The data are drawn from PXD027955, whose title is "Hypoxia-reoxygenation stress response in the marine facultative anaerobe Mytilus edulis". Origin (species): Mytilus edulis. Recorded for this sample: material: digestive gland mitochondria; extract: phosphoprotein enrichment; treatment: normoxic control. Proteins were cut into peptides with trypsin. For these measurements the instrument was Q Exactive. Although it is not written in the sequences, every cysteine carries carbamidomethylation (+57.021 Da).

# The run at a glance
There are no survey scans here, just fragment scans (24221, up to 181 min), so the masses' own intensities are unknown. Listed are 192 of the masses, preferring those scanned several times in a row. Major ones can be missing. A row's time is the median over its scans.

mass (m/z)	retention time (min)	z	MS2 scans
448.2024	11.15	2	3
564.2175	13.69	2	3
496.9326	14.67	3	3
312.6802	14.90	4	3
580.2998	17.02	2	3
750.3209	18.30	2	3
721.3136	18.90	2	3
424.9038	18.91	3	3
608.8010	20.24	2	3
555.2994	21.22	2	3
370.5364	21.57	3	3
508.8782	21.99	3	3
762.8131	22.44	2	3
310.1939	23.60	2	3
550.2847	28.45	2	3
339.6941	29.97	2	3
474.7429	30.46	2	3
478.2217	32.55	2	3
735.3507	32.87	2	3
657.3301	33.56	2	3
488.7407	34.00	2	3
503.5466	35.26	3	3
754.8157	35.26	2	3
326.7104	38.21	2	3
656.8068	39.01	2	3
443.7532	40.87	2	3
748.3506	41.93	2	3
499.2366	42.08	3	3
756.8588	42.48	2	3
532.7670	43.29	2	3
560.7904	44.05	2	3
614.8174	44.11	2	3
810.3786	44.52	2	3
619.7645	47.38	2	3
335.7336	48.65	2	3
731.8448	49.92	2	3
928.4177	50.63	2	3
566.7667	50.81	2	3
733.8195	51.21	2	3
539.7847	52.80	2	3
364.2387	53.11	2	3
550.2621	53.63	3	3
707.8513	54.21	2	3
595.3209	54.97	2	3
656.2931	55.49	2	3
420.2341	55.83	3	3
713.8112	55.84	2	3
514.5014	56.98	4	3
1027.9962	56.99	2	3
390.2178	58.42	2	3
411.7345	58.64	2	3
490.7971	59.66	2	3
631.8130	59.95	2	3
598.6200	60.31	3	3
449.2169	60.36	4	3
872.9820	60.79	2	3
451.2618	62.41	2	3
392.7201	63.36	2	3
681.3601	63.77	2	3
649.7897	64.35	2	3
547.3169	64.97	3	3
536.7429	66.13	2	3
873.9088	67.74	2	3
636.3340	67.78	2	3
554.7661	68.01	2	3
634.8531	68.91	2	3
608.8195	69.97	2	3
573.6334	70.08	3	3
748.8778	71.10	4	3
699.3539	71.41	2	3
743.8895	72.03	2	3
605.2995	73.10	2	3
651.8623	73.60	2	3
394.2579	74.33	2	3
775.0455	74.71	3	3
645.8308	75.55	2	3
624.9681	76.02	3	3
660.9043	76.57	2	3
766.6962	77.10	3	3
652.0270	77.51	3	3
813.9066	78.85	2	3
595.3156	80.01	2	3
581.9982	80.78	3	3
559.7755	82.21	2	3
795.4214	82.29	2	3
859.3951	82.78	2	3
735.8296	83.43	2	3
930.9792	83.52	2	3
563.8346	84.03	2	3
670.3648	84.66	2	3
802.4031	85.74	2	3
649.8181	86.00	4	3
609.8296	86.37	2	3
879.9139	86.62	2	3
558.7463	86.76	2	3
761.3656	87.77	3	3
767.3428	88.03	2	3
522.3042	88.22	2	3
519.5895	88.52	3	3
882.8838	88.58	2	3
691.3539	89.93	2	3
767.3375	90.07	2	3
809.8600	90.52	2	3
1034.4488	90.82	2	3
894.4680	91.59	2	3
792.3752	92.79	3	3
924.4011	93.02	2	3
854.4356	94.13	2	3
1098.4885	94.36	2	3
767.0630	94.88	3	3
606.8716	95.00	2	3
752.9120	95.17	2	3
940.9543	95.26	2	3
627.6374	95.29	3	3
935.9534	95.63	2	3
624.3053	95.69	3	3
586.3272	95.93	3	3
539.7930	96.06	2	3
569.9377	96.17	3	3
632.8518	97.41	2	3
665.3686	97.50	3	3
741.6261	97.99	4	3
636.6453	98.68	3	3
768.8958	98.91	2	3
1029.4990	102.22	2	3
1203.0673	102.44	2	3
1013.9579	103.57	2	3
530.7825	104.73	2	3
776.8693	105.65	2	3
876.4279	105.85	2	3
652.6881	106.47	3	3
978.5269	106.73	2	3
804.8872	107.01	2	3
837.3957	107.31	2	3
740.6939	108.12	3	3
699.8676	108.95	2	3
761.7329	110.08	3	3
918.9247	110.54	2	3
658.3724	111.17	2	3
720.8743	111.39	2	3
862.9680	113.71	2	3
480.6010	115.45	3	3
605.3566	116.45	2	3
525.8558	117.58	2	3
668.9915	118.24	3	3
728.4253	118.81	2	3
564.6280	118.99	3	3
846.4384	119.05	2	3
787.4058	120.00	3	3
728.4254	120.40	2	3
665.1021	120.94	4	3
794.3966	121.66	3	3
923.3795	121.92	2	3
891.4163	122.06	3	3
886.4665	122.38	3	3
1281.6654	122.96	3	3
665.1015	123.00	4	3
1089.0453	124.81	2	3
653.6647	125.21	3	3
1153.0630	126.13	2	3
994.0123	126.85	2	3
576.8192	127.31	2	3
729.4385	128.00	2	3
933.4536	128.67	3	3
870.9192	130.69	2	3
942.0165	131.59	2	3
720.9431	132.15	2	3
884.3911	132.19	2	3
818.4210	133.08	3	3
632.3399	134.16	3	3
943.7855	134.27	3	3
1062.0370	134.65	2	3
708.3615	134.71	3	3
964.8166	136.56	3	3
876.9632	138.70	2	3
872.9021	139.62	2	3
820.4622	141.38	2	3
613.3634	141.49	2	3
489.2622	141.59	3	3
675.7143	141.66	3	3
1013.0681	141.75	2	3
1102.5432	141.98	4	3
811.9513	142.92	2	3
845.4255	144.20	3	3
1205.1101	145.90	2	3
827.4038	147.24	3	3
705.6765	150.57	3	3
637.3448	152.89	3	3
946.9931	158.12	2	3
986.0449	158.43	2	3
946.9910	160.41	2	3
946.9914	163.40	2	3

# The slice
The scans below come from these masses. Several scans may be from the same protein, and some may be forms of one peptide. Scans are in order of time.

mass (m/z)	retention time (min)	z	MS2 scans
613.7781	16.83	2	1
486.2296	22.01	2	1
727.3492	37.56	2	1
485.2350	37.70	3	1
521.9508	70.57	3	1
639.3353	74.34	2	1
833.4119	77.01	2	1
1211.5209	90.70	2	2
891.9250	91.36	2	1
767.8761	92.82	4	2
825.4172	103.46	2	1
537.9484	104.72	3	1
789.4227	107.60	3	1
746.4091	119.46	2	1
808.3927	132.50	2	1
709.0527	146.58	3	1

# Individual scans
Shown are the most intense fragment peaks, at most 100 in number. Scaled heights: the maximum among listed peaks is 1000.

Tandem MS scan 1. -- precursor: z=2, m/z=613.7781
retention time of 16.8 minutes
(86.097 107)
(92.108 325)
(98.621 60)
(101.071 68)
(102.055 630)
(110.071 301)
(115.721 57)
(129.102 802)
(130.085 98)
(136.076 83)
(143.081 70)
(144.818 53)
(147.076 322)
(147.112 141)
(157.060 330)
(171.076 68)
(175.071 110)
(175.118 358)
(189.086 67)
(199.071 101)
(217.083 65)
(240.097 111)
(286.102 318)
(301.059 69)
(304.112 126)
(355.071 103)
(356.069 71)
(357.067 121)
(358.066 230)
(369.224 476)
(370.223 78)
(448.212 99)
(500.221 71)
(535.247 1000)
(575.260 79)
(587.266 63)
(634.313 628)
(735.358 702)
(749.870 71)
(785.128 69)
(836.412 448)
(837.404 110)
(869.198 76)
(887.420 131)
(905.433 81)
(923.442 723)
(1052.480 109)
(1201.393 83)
Ranked matches: {"SSESTTVSASDR": "99%"}
Source protein: MACPF domain-containing protein (MEDL_29514, A0A8S3SBE6)
Marked peaks:
| m/z | ion |
|---|---|
| 175.118 | y1 |
| 448.212 | y4 |
| 535.247 | y5 |
| 634.313 | y6 |
| 735.358 | y7 |
| 836.412 | y8 |
| 923.442 | y9 |
| 1052.480 | y10 |
| 175.071 | b2 |
| 304.112 | b3 |
| 905.433 | y9-H2O |
| 157.060 | b2-H2O |
| 286.102 | b3-H2O |
| 147.076 | a2 |
| 171.076 | ST-H2O internal |
| 189.086 | ST internal |
| 199.071 | SE-H2O internal |
| 217.083 | SE internal |
| 102.055 | Imm-E |

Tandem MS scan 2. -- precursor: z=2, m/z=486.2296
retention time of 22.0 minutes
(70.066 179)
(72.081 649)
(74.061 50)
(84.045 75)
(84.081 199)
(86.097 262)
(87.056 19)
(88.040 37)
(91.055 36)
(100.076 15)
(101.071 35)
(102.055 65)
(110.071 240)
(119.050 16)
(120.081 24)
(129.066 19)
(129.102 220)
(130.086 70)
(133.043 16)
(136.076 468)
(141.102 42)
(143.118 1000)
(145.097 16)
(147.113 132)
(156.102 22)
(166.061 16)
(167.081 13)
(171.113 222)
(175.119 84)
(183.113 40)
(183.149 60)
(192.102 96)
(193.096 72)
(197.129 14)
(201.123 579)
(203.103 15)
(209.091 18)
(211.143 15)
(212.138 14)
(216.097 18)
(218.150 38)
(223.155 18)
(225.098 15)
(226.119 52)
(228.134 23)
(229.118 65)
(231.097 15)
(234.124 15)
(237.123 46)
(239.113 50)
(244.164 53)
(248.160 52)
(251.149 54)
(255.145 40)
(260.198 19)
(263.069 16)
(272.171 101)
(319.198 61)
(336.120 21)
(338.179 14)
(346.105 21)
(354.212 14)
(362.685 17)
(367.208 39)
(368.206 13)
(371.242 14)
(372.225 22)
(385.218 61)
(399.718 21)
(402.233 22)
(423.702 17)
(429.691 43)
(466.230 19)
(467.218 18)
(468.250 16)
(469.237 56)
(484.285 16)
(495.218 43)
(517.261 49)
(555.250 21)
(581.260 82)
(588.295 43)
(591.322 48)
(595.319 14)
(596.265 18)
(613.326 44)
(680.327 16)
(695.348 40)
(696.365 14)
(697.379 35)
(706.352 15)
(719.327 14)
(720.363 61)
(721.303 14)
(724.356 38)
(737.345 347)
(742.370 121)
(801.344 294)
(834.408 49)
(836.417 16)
Ranked matches: {"AVGYDM(+15.99)TAK": "99%"}
Source protein: Sterol carrier protein 2 (MEDL_47350, A0A8S3TTA5)
Marked peaks:
| m/z | ion |
|---|---|
| 147.113 | y1 |
| 218.150 | y2 |
| 319.198 | y3 |
| 466.230 | y4 |
| 581.260 | y5 |
| 801.344 | y7 |
| 171.113 | b2 |
| 228.134 | b3 |
| 129.102 | y1-H2O |
| 130.086 | y1-NH3 |
| 201.123 | y2-NH3 |
| 402.233 | y4-CH4SO |
| 517.261 | y5-CH4SO |
| 680.327 | y6-CH4SO |
| 737.345 | y7-CH4SO |
| 836.417 | y8-CH4SO |
| 143.118 | a2 |
| 263.069 | DM(+15.99) internal |
| 336.120 | GYD internal |
| 72.081 | Imm-V |
| 74.061 | Imm-T |
| 84.081 | Imm-K-NH3 |
| 88.040 | Imm-D |
| 136.076 | Imm-Y |
Probably co-isolated: YTNNKNEGYVPR/3 at m/z 485.57, with y1 175.119, y2 272.171, y3 371.242, y5 591.322, y6 720.363, y7 834.408

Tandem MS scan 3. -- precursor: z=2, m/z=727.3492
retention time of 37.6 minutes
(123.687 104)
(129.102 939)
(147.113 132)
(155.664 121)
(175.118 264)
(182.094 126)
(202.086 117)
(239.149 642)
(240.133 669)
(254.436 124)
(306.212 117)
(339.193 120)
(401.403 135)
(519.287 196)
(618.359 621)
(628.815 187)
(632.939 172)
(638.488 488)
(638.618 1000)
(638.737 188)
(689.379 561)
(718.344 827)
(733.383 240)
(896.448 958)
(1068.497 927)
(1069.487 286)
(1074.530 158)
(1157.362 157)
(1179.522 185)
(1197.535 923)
Ranked matches: {"QKEGDYDVVSGTR": "99%"}
Source protein: Dolichol-phosphate mannosyltransferase subunit 1 (MEDL_40196, A0A8S3T029)
Marked peaks:
| m/z | ion |
|---|---|
| 175.118 | y1 |
| 519.287 | y5 |
| 618.359 | y6 |
| 733.383 | y7 |
| 896.448 | y8 |
| 1068.497 | y10 |
| 1197.535 | y11 |
| 1179.522 | y11-H2O |
| 239.149 | b2-H2O |
| 240.133 | b2-NH3 |
| 718.344 | parent-H2O++ |

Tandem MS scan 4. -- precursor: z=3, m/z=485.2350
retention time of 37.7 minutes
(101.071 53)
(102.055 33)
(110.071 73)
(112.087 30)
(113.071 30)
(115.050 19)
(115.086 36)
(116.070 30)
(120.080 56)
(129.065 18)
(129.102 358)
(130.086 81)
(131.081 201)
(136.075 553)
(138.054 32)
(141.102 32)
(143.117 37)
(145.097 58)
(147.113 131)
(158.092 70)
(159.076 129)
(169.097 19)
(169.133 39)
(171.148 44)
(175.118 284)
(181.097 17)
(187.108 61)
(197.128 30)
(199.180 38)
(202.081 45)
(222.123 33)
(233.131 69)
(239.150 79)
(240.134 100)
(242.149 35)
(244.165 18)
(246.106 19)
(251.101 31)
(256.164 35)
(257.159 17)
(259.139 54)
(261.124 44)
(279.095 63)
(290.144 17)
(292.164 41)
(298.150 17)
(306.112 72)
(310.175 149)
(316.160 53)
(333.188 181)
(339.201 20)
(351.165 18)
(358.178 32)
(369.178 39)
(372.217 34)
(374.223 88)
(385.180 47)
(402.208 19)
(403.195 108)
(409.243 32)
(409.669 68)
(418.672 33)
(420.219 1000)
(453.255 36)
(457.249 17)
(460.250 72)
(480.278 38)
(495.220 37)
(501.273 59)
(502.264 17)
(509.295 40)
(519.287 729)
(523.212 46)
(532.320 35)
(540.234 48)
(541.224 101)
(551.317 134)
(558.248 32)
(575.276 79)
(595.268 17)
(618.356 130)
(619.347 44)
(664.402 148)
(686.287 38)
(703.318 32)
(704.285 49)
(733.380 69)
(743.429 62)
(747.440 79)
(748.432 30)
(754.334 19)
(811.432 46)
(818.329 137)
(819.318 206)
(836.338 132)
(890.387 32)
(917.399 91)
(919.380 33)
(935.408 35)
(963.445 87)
The same neutral mass as scan 3, in a different charge state and at about the same time. Recurring here: scan 3's y1, y5, y6 and y7.
Ranked matches: {"QKEGDYDVVSGTR": "99%"}
Source protein: Dolichol-phosphate mannosyltransferase subunit 1 (MEDL_40196, A0A8S3T029)
Marked peaks:
| m/z | ion |
|---|---|
| 175.118 | y1 |
| 333.188 | y3 |
| 420.219 | y4 |
| 519.287 | y5 |
| 618.356 | y6 |
| 733.380 | y7 |
| 257.159 | b2 |
| 558.248 | b5 |
| 836.338 | b7 |
| 418.672 | b7++ |
| 935.408 | b8 |
| 158.092 | y1-NH3 |
| 259.139 | y2-NH3 |
| 316.160 | y3-NH3 |
| 402.208 | y4-H2O |
| 403.195 | y4-NH3 |
| 501.273 | y5-H2O |
| 502.264 | y5-NH3 |
| 239.150 | b2-H2O |
| 240.134 | b2-NH3 |
| 120.080 | b2-H2O++ |
| 369.178 | b3-NH3 |
| 540.234 | b5-H2O |
| 541.224 | b5-NH3 |
| 704.285 | b6-NH3 |
| 818.329 | b7-H2O |
| 819.318 | b7-NH3 |
| 409.669 | b7-H2O++ |
| 917.399 | b8-H2O |
| 101.071 | a1 |
| 131.081 | GT-CO internal |
| 159.076 | GT internal |
| 169.097 | VS-H2O internal |
| 187.108 | VS internal |
| 246.106 | SGT internal |
| 251.101 | DY-CO internal |
| 279.095 | DY internal |
| 102.055 | Imm-E |
| 112.087 | Imm-R-NH3 |
| 136.075 | Imm-Y |

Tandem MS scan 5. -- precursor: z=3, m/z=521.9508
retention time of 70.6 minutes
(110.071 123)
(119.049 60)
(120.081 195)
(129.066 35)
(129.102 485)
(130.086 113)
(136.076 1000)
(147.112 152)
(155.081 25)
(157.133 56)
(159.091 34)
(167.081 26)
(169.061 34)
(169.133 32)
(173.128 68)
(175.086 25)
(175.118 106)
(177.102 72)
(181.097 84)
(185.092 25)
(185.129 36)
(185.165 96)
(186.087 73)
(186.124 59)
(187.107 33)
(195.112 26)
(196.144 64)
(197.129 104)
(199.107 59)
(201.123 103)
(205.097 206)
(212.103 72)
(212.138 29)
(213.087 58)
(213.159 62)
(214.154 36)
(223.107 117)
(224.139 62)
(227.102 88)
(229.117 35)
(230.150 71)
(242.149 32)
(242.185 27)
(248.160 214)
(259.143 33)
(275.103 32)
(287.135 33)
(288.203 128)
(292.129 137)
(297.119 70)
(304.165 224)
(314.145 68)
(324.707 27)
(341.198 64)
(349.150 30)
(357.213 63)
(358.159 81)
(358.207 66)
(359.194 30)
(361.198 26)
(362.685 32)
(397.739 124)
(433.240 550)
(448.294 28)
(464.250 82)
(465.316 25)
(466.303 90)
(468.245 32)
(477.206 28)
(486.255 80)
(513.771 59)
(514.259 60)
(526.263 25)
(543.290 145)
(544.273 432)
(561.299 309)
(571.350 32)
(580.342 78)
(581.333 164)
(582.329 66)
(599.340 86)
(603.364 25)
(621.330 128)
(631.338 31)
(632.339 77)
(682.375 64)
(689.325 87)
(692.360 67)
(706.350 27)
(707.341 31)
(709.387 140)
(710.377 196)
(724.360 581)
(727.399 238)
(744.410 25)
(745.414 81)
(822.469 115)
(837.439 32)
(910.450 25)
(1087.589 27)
Ranked matches: {"QLKLDEIYQGQTK": "99%"}
Source protein: RP-L5e (MEDL_49987, A0A8S3U208)
Marked peaks:
| m/z | ion |
|---|---|
| 147.112 | y1 |
| 248.160 | y2 |
| 433.240 | y4 |
| 561.299 | y5 |
| 724.360 | y6 |
| 362.685 | y6++ |
| 837.439 | y7 |
| 242.149 | b2 |
| 727.399 | b6 |
| 129.102 | y1-H2O |
| 130.086 | y1-NH3 |
| 230.150 | y2-H2O |
| 358.207 | y3-H2O |
| 359.194 | y3-NH3 |
| 543.290 | y5-H2O |
| 544.273 | y5-NH3 |
| 706.350 | y6-H2O |
| 707.341 | y6-NH3 |
| 224.139 | b2-H2O |
| 465.316 | b4-H2O |
| 466.303 | b4-NH3 |
| 580.342 | b5-H2O |
| 581.333 | b5-NH3 |
| 709.387 | b6-H2O |
| 710.377 | b6-NH3 |
| 822.469 | b7-H2O |
| 214.154 | a2 |
| 186.087 | QG internal |
| 201.123 | LD-CO internal |
| 229.117 | LD internal |
| 242.185 | LK internal |
| 287.135 | GQT internal |
| 292.129 | YQ internal |
| 314.145 | QGQ internal |
| 349.150 | YQG internal |
| 357.213 | KLD internal |
| 358.159 | LDE internal |
| 477.206 | YQGQ internal |
| 486.255 | KLDE internal |
| 136.076 | Imm-Y |

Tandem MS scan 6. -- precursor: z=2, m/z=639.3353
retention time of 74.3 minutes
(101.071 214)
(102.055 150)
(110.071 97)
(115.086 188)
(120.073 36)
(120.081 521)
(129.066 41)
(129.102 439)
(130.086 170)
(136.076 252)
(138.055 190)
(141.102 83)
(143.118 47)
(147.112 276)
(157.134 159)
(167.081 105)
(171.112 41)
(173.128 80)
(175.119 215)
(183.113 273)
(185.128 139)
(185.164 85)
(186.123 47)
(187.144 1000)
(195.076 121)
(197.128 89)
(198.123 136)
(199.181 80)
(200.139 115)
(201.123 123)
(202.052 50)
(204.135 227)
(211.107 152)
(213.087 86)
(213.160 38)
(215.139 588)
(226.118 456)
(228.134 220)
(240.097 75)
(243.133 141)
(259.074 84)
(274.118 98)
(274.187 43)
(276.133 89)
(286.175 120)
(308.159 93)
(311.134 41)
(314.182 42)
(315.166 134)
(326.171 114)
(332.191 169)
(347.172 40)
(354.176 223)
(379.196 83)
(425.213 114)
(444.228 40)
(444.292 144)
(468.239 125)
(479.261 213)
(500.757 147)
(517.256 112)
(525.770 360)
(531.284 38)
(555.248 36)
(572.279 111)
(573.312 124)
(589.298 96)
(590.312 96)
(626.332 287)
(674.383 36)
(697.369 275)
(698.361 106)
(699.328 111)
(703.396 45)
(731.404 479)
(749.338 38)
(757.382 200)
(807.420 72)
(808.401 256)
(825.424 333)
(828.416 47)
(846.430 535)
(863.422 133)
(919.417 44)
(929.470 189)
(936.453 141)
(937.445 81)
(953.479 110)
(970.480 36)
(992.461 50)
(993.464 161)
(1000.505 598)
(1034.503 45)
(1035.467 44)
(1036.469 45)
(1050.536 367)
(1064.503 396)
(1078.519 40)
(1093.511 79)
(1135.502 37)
Ranked matches: {"LNPQQAFFQGK": "99%"}
Source protein: Sterol carrier protein 2 (MEDL_47350, A0A8S3TTA5)
Marked peaks:
| m/z | ion |
|---|---|
| 147.112 | y1 |
| 204.135 | y2 |
| 332.191 | y3 |
| 479.261 | y4 |
| 626.332 | y5 |
| 697.369 | y6 |
| 825.424 | y7 |
| 953.479 | y8 |
| 1050.536 | y9 |
| 525.770 | y9++ |
| 228.134 | b2 |
| 129.102 | y1-H2O |
| 130.086 | y1-NH3 |
| 186.123 | y2-H2O |
| 314.182 | y3-H2O |
| 315.166 | y3-NH3 |
| 808.401 | y7-NH3 |
| 936.453 | y8-NH3 |
| 517.256 | y9-NH3++ |
| 211.107 | b2-NH3 |
| 308.159 | b3-NH3 |
| 200.139 | a2 |
| 347.172 | QAF internal |
| 354.176 | PQQ internal |
| 425.213 | PQQA internal |
| 572.279 | PQQAF internal |
| 101.071 | Imm-Q |
| 120.081 | Imm-F |

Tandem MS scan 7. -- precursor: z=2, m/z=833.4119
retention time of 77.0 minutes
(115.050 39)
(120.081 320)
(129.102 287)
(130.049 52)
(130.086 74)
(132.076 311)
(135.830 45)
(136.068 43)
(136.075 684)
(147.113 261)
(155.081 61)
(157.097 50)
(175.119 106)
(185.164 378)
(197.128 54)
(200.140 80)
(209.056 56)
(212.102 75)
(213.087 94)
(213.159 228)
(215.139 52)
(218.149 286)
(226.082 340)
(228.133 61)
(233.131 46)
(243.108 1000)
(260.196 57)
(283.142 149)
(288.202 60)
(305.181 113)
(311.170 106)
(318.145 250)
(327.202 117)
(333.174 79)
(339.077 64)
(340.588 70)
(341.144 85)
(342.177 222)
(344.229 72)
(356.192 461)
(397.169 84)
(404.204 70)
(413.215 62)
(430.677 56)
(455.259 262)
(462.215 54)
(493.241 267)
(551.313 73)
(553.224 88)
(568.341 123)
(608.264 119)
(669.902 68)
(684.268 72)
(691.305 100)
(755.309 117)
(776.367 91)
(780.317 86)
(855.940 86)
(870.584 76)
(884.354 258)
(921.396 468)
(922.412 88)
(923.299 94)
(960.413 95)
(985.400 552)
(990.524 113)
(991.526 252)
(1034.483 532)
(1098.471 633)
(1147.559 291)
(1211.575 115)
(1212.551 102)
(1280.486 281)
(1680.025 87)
Ranked matches: {"VINQLLTEM(+15.99)DGMSAK": "99%"}
Source protein: VCP (MEDL_2453, A0A8S3PVZ6)
Marked peaks:
| m/z | ion |
|---|---|
| 147.113 | y1 |
| 218.149 | y2 |
| 305.181 | y3 |
| 493.241 | y5 |
| 608.264 | y6 |
| 755.309 | y7 |
| 884.354 | y8 |
| 985.400 | y9 |
| 1098.471 | y10 |
| 1211.575 | y11 |
| 213.159 | b2 |
| 327.202 | b3 |
| 455.259 | b4 |
| 568.341 | b5 |
| 129.102 | y1-H2O |
| 130.086 | y1-NH3 |
| 200.140 | y2-H2O |
| 691.305 | y7-CH4SO |
| 921.396 | y9-CH4SO |
| 1034.483 | y10-CH4SO |
| 1147.559 | y11-CH4SO |
| 551.313 | b5-NH3 |
| 185.164 | a2 |
| 356.192 | INQ internal |
Probably co-isolated: NQVAM(+15.99)NPVNTVFDAK/2 at m/z 832.41, with b2 243.108, y3 333.174, b3 342.177, b4 413.215, y9 990.524

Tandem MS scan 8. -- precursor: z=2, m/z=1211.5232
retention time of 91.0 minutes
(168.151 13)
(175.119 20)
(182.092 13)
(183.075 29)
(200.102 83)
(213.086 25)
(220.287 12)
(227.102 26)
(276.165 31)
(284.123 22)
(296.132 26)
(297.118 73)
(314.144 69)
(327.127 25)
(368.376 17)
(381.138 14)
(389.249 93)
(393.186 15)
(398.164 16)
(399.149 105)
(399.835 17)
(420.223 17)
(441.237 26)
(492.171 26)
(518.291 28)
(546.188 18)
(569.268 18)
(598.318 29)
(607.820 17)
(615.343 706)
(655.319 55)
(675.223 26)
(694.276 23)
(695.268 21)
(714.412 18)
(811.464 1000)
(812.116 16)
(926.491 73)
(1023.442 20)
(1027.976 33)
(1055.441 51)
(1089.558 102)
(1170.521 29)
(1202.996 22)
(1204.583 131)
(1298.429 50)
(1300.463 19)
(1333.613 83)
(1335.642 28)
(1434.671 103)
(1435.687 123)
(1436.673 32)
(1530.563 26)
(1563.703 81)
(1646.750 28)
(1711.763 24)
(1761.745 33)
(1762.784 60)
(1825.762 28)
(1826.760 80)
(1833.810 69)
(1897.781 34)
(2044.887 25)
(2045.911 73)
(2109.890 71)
Ranked matches: {"QANPDADM(+15.99)ETEDYDPVPEITR": "99%"}
Source protein: VCP (MEDL_2453, A0A8S3PVZ6)
Marked peaks:
| m/z | ion |
|---|---|
| 175.119 | y1 |
| 276.165 | y2 |
| 389.249 | y3 |
| 518.291 | y4 |
| 615.343 | y5 |
| 714.412 | y6 |
| 811.464 | y7 |
| 926.491 | y8 |
| 1089.558 | y9 |
| 1204.583 | y10 |
| 1333.613 | y11 |
| 1434.671 | y12 |
| 1563.703 | y13 |
| 1825.762 | y15 |
| 200.102 | b2 |
| 314.144 | b3 |
| 598.318 | y5-NH3 |
| 1646.750 | y14-CH4SO |
| 2044.887 | y18-CH4SO |
| 182.092 | b2-H2O |
| 183.075 | b2-NH3 |
| 296.132 | b3-H2O |
| 297.118 | b3-NH3 |
| 393.186 | b4-H2O |
| 694.276 | b7-H2O |
| 695.268 | b7-NH3 |
| 1202.996 | parent-NH3++ |
| 213.086 | PD internal |
| 227.102 | PE internal |
| 284.123 | PDA internal |
| 327.127 | NPD internal |
| 398.164 | ANPD internal |
| 399.149 | PDAD internal |
| 546.188 | PDADM(+15.99) internal |
| 675.223 | PDADM(+15.99)E internal |

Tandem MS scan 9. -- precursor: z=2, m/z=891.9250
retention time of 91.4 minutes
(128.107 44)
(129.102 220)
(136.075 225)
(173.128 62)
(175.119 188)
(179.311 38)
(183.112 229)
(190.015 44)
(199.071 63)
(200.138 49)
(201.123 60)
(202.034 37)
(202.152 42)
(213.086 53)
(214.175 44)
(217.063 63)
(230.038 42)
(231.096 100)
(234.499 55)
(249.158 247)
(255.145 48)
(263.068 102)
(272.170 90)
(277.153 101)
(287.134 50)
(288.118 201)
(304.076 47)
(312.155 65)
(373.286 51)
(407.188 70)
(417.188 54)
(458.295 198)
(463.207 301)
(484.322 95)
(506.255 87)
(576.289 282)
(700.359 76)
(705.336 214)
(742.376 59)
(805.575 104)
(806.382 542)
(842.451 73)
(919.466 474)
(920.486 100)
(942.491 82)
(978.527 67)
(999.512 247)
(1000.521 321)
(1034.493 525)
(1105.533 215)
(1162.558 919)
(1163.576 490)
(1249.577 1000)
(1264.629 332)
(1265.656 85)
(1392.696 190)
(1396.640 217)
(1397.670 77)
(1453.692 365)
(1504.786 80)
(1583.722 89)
Ranked matches: {"VTEGFSGADLTEICQR": "90%"}
Source protein: VCP (MEDL_2453, A0A8S3PVZ6)
Marked peaks:
| m/z | ion |
|---|---|
| 175.119 | y1 |
| 463.207 | y3 |
| 576.289 | y4 |
| 705.336 | y5 |
| 806.382 | y6 |
| 919.466 | y7 |
| 1034.493 | y8 |
| 1105.533 | y9 |
| 1162.558 | y10 |
| 1249.577 | y11 |
| 1396.640 | y12 |
| 1453.692 | y13 |
| 201.123 | b2 |
| 183.112 | b2-H2O |
| 312.155 | b3-H2O |
| 173.128 | a2 |
| 213.086 | TE-H2O internal |
| 231.096 | TE internal |
| 288.118 | TEG internal |

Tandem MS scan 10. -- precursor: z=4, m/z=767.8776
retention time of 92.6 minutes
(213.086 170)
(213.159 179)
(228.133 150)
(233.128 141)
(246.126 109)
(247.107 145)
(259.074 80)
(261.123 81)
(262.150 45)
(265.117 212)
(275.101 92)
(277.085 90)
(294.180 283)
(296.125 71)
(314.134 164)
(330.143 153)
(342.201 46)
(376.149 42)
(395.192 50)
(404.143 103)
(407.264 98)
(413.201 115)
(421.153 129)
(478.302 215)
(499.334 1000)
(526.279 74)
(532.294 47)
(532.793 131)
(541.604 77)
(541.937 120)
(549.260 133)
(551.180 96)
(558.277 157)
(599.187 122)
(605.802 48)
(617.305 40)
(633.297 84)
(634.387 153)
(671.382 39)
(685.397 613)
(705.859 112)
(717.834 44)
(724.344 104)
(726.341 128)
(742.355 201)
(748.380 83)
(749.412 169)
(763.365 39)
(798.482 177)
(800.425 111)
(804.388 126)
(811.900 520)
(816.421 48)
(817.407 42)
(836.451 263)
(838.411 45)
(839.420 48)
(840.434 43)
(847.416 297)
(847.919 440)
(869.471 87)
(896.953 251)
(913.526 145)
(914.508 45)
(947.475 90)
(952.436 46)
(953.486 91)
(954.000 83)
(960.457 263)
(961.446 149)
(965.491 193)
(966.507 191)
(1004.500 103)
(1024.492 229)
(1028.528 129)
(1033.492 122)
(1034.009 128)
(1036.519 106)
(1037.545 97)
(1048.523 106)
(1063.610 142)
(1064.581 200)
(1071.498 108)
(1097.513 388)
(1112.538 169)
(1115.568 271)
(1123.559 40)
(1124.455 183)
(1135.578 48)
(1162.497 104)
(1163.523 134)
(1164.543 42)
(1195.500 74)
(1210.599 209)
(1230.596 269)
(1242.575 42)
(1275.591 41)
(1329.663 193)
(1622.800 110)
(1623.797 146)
Ranked matches: {"VIETDPSPYCIVAPDTVIHCEGDPVKR selected as M+1": "99%"}
Source protein: VCP (MEDL_2453, A0A8S3PVZ6)
Marked peaks:
| m/z | ion |
|---|---|
| 499.334 | y4 |
| 671.382 | y6 |
| 800.425 | y7 |
| 960.457 | y8 |
| 1097.513 | y9 |
| 549.260 | y9++ |
| 1210.599 | y10 |
| 605.802 | y10++ |
| 705.859 | y12++ |
| 763.365 | y13++ |
| 1622.800 | y14 |
| 811.900 | y14++ |
| 541.604 | y14+++ |
| 847.416 | y15++ |
| 896.953 | y16++ |
| 953.486 | y17++ |
| 952.436 | y25+++ |
| 213.159 | b2 |
| 342.201 | b3 |
| 558.277 | b5 |
| 742.355 | b7 |
| 839.420 | b8 |
| 1162.497 | b10 |
| 1275.591 | b11 |
| 838.411 | y15-H2O++ |
| 1024.492 | y18-H2O++ |
| 724.344 | b7-H2O |
| 296.125 | TDP-H2O internal |
| 314.134 | TDP internal |
| 413.201 | PDTV internal |
| 421.153 | PYC internal |
| 541.937 | y14+++ 13C |
| 847.919 | y15++ 13C |
| 1623.797 | y14 13C |

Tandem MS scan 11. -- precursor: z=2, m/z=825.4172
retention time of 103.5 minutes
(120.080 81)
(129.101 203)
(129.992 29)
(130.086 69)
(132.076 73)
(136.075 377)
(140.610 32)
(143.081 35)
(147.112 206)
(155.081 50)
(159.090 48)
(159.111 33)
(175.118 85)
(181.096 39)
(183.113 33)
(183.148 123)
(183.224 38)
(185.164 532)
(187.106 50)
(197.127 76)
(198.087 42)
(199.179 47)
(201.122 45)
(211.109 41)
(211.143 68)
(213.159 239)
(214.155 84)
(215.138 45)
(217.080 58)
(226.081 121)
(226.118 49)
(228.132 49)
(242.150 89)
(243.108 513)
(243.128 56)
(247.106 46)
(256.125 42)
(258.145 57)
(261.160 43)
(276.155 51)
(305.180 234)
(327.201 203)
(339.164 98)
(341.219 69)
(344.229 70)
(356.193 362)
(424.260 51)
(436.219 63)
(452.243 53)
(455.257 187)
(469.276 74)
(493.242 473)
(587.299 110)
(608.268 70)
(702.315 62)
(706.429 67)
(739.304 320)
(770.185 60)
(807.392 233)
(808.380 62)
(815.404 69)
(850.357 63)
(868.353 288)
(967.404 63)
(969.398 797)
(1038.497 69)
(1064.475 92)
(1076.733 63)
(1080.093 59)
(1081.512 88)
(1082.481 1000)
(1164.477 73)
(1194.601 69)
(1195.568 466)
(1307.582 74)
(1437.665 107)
Relative to scan 7, the neutral mass is about 15.99 Da lighter. Shared peaks include that scan's b2, b3, b4, y1, y3, y5 and y6. Moved by the same mass: that scan's y7 to 739.304, y8 to 868.353, y9 to 969.398, y10 to 1082.481, y11 to 1195.568.
Ranked matches: {"VINQLLTEMDGMSAK": "99%"}
Source protein: VCP (MEDL_2453, A0A8S3PVZ6)
Marked peaks:
| m/z | ion |
|---|---|
| 147.112 | y1 |
| 305.180 | y3 |
| 436.219 | y4 |
| 493.242 | y5 |
| 608.268 | y6 |
| 739.304 | y7 |
| 868.353 | y8 |
| 969.398 | y9 |
| 1082.481 | y10 |
| 1195.568 | y11 |
| 1437.665 | y13 |
| 213.159 | b2 |
| 327.201 | b3 |
| 455.257 | b4 |
| 129.101 | y1-H2O |
| 130.086 | y1-NH3 |
| 201.122 | y2-NH3 |
| 1064.475 | y10-H2O |
| 185.164 | a2 |
| 197.127 | LT-H2O internal |
| 214.155 | QL-CO internal |
| 215.138 | LT internal |
| 228.132 | IN internal |
| 242.150 | QL internal |
| 243.108 | NQ internal |
| 356.193 | INQ internal |
| 469.276 | INQL internal |

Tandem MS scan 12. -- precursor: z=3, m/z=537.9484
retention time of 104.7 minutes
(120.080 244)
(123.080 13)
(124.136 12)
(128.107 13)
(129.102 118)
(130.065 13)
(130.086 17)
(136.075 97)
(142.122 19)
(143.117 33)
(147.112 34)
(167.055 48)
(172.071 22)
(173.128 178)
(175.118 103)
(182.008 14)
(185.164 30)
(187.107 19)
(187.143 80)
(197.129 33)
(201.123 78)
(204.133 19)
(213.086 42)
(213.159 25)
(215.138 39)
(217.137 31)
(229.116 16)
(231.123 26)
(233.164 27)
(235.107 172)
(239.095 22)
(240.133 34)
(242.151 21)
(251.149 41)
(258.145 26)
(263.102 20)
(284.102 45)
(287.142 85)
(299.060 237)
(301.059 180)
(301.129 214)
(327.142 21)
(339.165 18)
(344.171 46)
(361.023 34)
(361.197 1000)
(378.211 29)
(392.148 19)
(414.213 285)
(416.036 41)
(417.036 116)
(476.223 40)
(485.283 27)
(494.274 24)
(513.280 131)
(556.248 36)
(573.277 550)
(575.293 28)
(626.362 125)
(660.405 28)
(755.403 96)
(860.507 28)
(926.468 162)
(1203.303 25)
Ranked matches: {"YHLVLENGLPDWR": "99%"}
Source protein: DNAJC1 (MEDL_8328, A0A8S3Q895)
Marked peaks:
| m/z | ion |
|---|---|
| 175.118 | y1 |
| 361.197 | y2 |
| 476.223 | y3 |
| 573.277 | y4 |
| 287.142 | y4++ |
| 301.129 | b2 |
| 414.213 | b3 |
| 513.280 | b4 |
| 626.362 | b5 |
| 755.403 | b6 |
| 378.211 | b6++ |
| 926.468 | b8 |
| 344.171 | y2-NH3 |
| 556.248 | y4-NH3 |
| 485.283 | a4 |
| 172.071 | NG internal |
| 185.164 | LV-CO internal |
| 213.086 | PD internal |
| 213.159 | LV internal |
| 251.149 | HL internal |
| 136.075 | Imm-Y |

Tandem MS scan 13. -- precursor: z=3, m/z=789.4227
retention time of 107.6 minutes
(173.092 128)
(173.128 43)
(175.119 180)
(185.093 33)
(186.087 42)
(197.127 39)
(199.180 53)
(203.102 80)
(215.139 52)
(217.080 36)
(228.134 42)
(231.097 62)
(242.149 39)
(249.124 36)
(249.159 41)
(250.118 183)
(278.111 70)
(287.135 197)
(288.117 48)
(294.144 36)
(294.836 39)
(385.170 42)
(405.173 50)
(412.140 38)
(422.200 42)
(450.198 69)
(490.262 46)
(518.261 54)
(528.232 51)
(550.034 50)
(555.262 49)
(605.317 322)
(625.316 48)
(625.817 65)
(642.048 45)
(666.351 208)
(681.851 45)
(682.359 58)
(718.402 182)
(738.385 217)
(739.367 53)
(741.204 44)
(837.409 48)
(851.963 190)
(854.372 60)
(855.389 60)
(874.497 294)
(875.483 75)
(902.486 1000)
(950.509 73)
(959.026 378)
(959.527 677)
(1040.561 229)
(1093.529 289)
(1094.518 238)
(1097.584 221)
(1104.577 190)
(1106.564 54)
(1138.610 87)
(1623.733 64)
Ranked matches: {"TANYITQVLLRPGASDVTGSFR": "90%"}
Source protein: Dolichol-phosphate mannosyltransferase subunit 1 (MEDL_40196, A0A8S3T029)
Marked peaks:
| m/z | ion |
|---|---|
| 175.119 | y1 |
| 666.351 | y6 |
| 1093.529 | y11 |
| 625.316 | y12++ |
| 681.851 | y13++ |
| 851.963 | y16++ |
| 902.486 | y17++ |
| 959.026 | y18++ |
| 1040.561 | y19++ |
| 1097.584 | y20++ |
| 173.092 | b2 |
| 287.135 | b3 |
| 450.198 | b4 |
| 950.509 | y18-NH3++ |
| 422.200 | a4 |
| 186.087 | AN internal |
| 197.127 | IT-H2O internal |
| 215.139 | IT internal |
| 228.134 | QV internal |
| 250.118 | NY-CO internal |
| 278.111 | NY internal |
| 625.817 | y12++ 13C |
| 959.527 | y18++ 13C |

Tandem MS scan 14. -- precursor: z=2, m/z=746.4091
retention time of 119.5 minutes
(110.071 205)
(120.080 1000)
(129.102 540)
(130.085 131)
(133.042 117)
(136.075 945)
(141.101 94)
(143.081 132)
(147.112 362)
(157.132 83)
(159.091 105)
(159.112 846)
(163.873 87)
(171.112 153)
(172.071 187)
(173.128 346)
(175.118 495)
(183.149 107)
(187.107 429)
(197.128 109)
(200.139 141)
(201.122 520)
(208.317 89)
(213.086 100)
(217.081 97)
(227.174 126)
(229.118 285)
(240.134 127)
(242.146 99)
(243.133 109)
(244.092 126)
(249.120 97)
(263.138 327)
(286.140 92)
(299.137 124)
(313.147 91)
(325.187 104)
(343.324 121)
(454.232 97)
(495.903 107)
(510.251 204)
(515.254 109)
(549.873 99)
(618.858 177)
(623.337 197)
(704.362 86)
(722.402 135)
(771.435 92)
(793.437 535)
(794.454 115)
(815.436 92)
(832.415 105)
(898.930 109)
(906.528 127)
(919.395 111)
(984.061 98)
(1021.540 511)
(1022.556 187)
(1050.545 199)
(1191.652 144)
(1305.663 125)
Ranked matches: {"SVNGLDLAVIEFSK": "99%"}
Source protein: CPE (MEDL_12590, A0A8S3QRX8)
Marked peaks:
| m/z | ion |
|---|---|
| 147.112 | y1 |
| 510.251 | y4 |
| 623.337 | y5 |
| 722.402 | y6 |
| 793.437 | y7 |
| 906.528 | y8 |
| 1021.540 | y9 |
| 1191.652 | y11 |
| 187.107 | b2 |
| 129.102 | y1-H2O |
| 130.085 | y1-NH3 |
| 454.232 | b5-NH3 |
| 159.112 | a2 |
| 286.140 | GLD internal |
| 120.080 | Imm-F |

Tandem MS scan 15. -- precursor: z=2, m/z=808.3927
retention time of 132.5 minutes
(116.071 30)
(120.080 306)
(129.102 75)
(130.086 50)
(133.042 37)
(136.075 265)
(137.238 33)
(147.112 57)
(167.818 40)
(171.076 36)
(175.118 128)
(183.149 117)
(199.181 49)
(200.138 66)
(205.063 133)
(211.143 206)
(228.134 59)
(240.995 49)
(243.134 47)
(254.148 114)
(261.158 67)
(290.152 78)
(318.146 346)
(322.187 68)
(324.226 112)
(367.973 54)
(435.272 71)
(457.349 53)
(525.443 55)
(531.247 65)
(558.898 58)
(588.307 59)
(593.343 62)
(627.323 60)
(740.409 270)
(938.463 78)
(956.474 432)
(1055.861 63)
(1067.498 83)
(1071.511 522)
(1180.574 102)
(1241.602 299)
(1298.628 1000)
Ranked matches: {"M(+15.99)GIGGLDSEFSAIFR": "99%"}
Source protein: Vesicle-fusing ATPase (MEDL_66060, A0A8S3VEG0)
Marked peaks:
| m/z | ion |
|---|---|
| 175.118 | y1 |
| 322.187 | y2 |
| 435.272 | y3 |
| 593.343 | y5 |
| 740.409 | y6 |
| 956.474 | y8 |
| 1071.511 | y9 |
| 1241.602 | y11 |
| 1298.628 | y12 |
| 205.063 | b2 |
| 318.146 | b3 |
| 938.463 | y8-H2O |
| 254.148 | b3-CH4SO |
| 290.152 | a3 |
| 228.134 | GIG internal |
| 261.158 | IF internal |
| 120.080 | Imm-F |

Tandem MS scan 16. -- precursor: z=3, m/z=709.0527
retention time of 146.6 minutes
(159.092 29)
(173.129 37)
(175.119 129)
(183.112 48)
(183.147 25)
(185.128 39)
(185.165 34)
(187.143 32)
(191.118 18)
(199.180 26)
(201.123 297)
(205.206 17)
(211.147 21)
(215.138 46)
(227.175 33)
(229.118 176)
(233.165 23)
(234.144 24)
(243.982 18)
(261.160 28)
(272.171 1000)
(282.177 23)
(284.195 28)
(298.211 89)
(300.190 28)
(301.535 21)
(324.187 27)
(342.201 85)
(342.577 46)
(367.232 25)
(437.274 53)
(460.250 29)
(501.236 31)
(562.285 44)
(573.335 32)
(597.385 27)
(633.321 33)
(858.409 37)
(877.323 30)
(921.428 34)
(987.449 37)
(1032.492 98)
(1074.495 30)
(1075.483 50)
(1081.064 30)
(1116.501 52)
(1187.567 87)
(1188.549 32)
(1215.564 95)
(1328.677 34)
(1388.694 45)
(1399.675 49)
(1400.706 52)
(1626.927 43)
Ranked matches: {"EVLLALVSLLSENKDNDPR": "99%"}
Source protein: CPE (MEDL_12590, A0A8S3QRX8)
Marked peaks:
| m/z | ion |
|---|---|
| 175.119 | y1 |
| 272.171 | y2 |
| 501.236 | y4 |
| 858.409 | y7 |
| 987.449 | y8 |
| 1074.495 | y9 |
| 1187.567 | y10 |
| 229.118 | b2 |
| 342.201 | b3 |
| 324.187 | b3-H2O |
| 437.274 | b4-H2O |
| 201.123 | a2 |
| 185.128 | LA internal |
| 199.180 | LL-CO internal |
| 227.175 | LL internal |
| 284.195 | ALV internal |
| 298.211 | LLA internal |
| 300.190 | LVS internal |

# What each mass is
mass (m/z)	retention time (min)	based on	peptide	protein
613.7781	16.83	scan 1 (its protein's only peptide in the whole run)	SSESTTVSASDR	MACPF domain-containing protein (A0A8S3SBE6) (rests on one peptide)
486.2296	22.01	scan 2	AVGYDM(+15.99)TAK	Sterol carrier protein 2 (A0A8S3TTA5)
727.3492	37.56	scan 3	QKEGDYDVVSGTR	Dolichol-phosphate mannosyltransferase subunit 1 (A0A8S3T029)
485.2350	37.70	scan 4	QKEGDYDVVSGTR	Dolichol-phosphate mannosyltransferase subunit 1 (A0A8S3T029)
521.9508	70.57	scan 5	QLKLDEIYQGQTK	RP-L5e (A0A8S3U208)
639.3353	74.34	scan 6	LNPQQAFFQGK	Sterol carrier protein 2 (A0A8S3TTA5)
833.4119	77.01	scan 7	VINQLLTEM(+15.99)DGMSAK	VCP (A0A8S3PVZ6)
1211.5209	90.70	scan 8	QANPDADM(+15.99)ETEDYDPVPEITR	VCP (A0A8S3PVZ6)
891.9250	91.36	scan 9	VTEGFSGADLTEICQR	VCP (A0A8S3PVZ6)
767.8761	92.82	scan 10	VIETDPSPYCIVAPDTVIHCEGDPVKR selected as M+1	VCP (A0A8S3PVZ6)
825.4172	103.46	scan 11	VINQLLTEMDGMSAK	VCP (A0A8S3PVZ6)
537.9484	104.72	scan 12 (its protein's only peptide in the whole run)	YHLVLENGLPDWR	DNAJC1 (A0A8S3Q895) (rests on one peptide)
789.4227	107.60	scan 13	TANYITQVLLRPGASDVTGSFR	Dolichol-phosphate mannosyltransferase subunit 1 (A0A8S3T029)
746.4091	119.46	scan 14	SVNGLDLAVIEFSK	CPE (A0A8S3QRX8)
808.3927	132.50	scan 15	M(+15.99)GIGGLDSEFSAIFR	Vesicle-fusing ATPase (A0A8S3VEG0)
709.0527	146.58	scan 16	EVLLALVSLLSENKDNDPR	CPE (A0A8S3QRX8)

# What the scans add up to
- Scans 2 and 6: 2 peptides of Sterol carrier protein 2 (MEDL_47350, A0A8S3TTA5). These scans cover residues 274-282 and 505-515 of its 540 residues.
- Scans 3, 4 and 13: 2 peptides of Dolichol-phosphate mannosyltransferase subunit 1 (MEDL_40196, A0A8S3T029). These scans cover residues 82-94 and 114-135 of its 455 residues.
- Scans 7, 8, 9, 10 and 11: 4 peptides of VCP (MEDL_2453, A0A8S3PVZ6). These scans cover residues 56-82, 505-519, 583-598 and 619-639 of its 709 residues.
- Scans 14 and 16: 2 peptides of CPE (MEDL_12590, A0A8S3QRX8). These scans cover residues 62-75 and 102-120 of its 260 residues.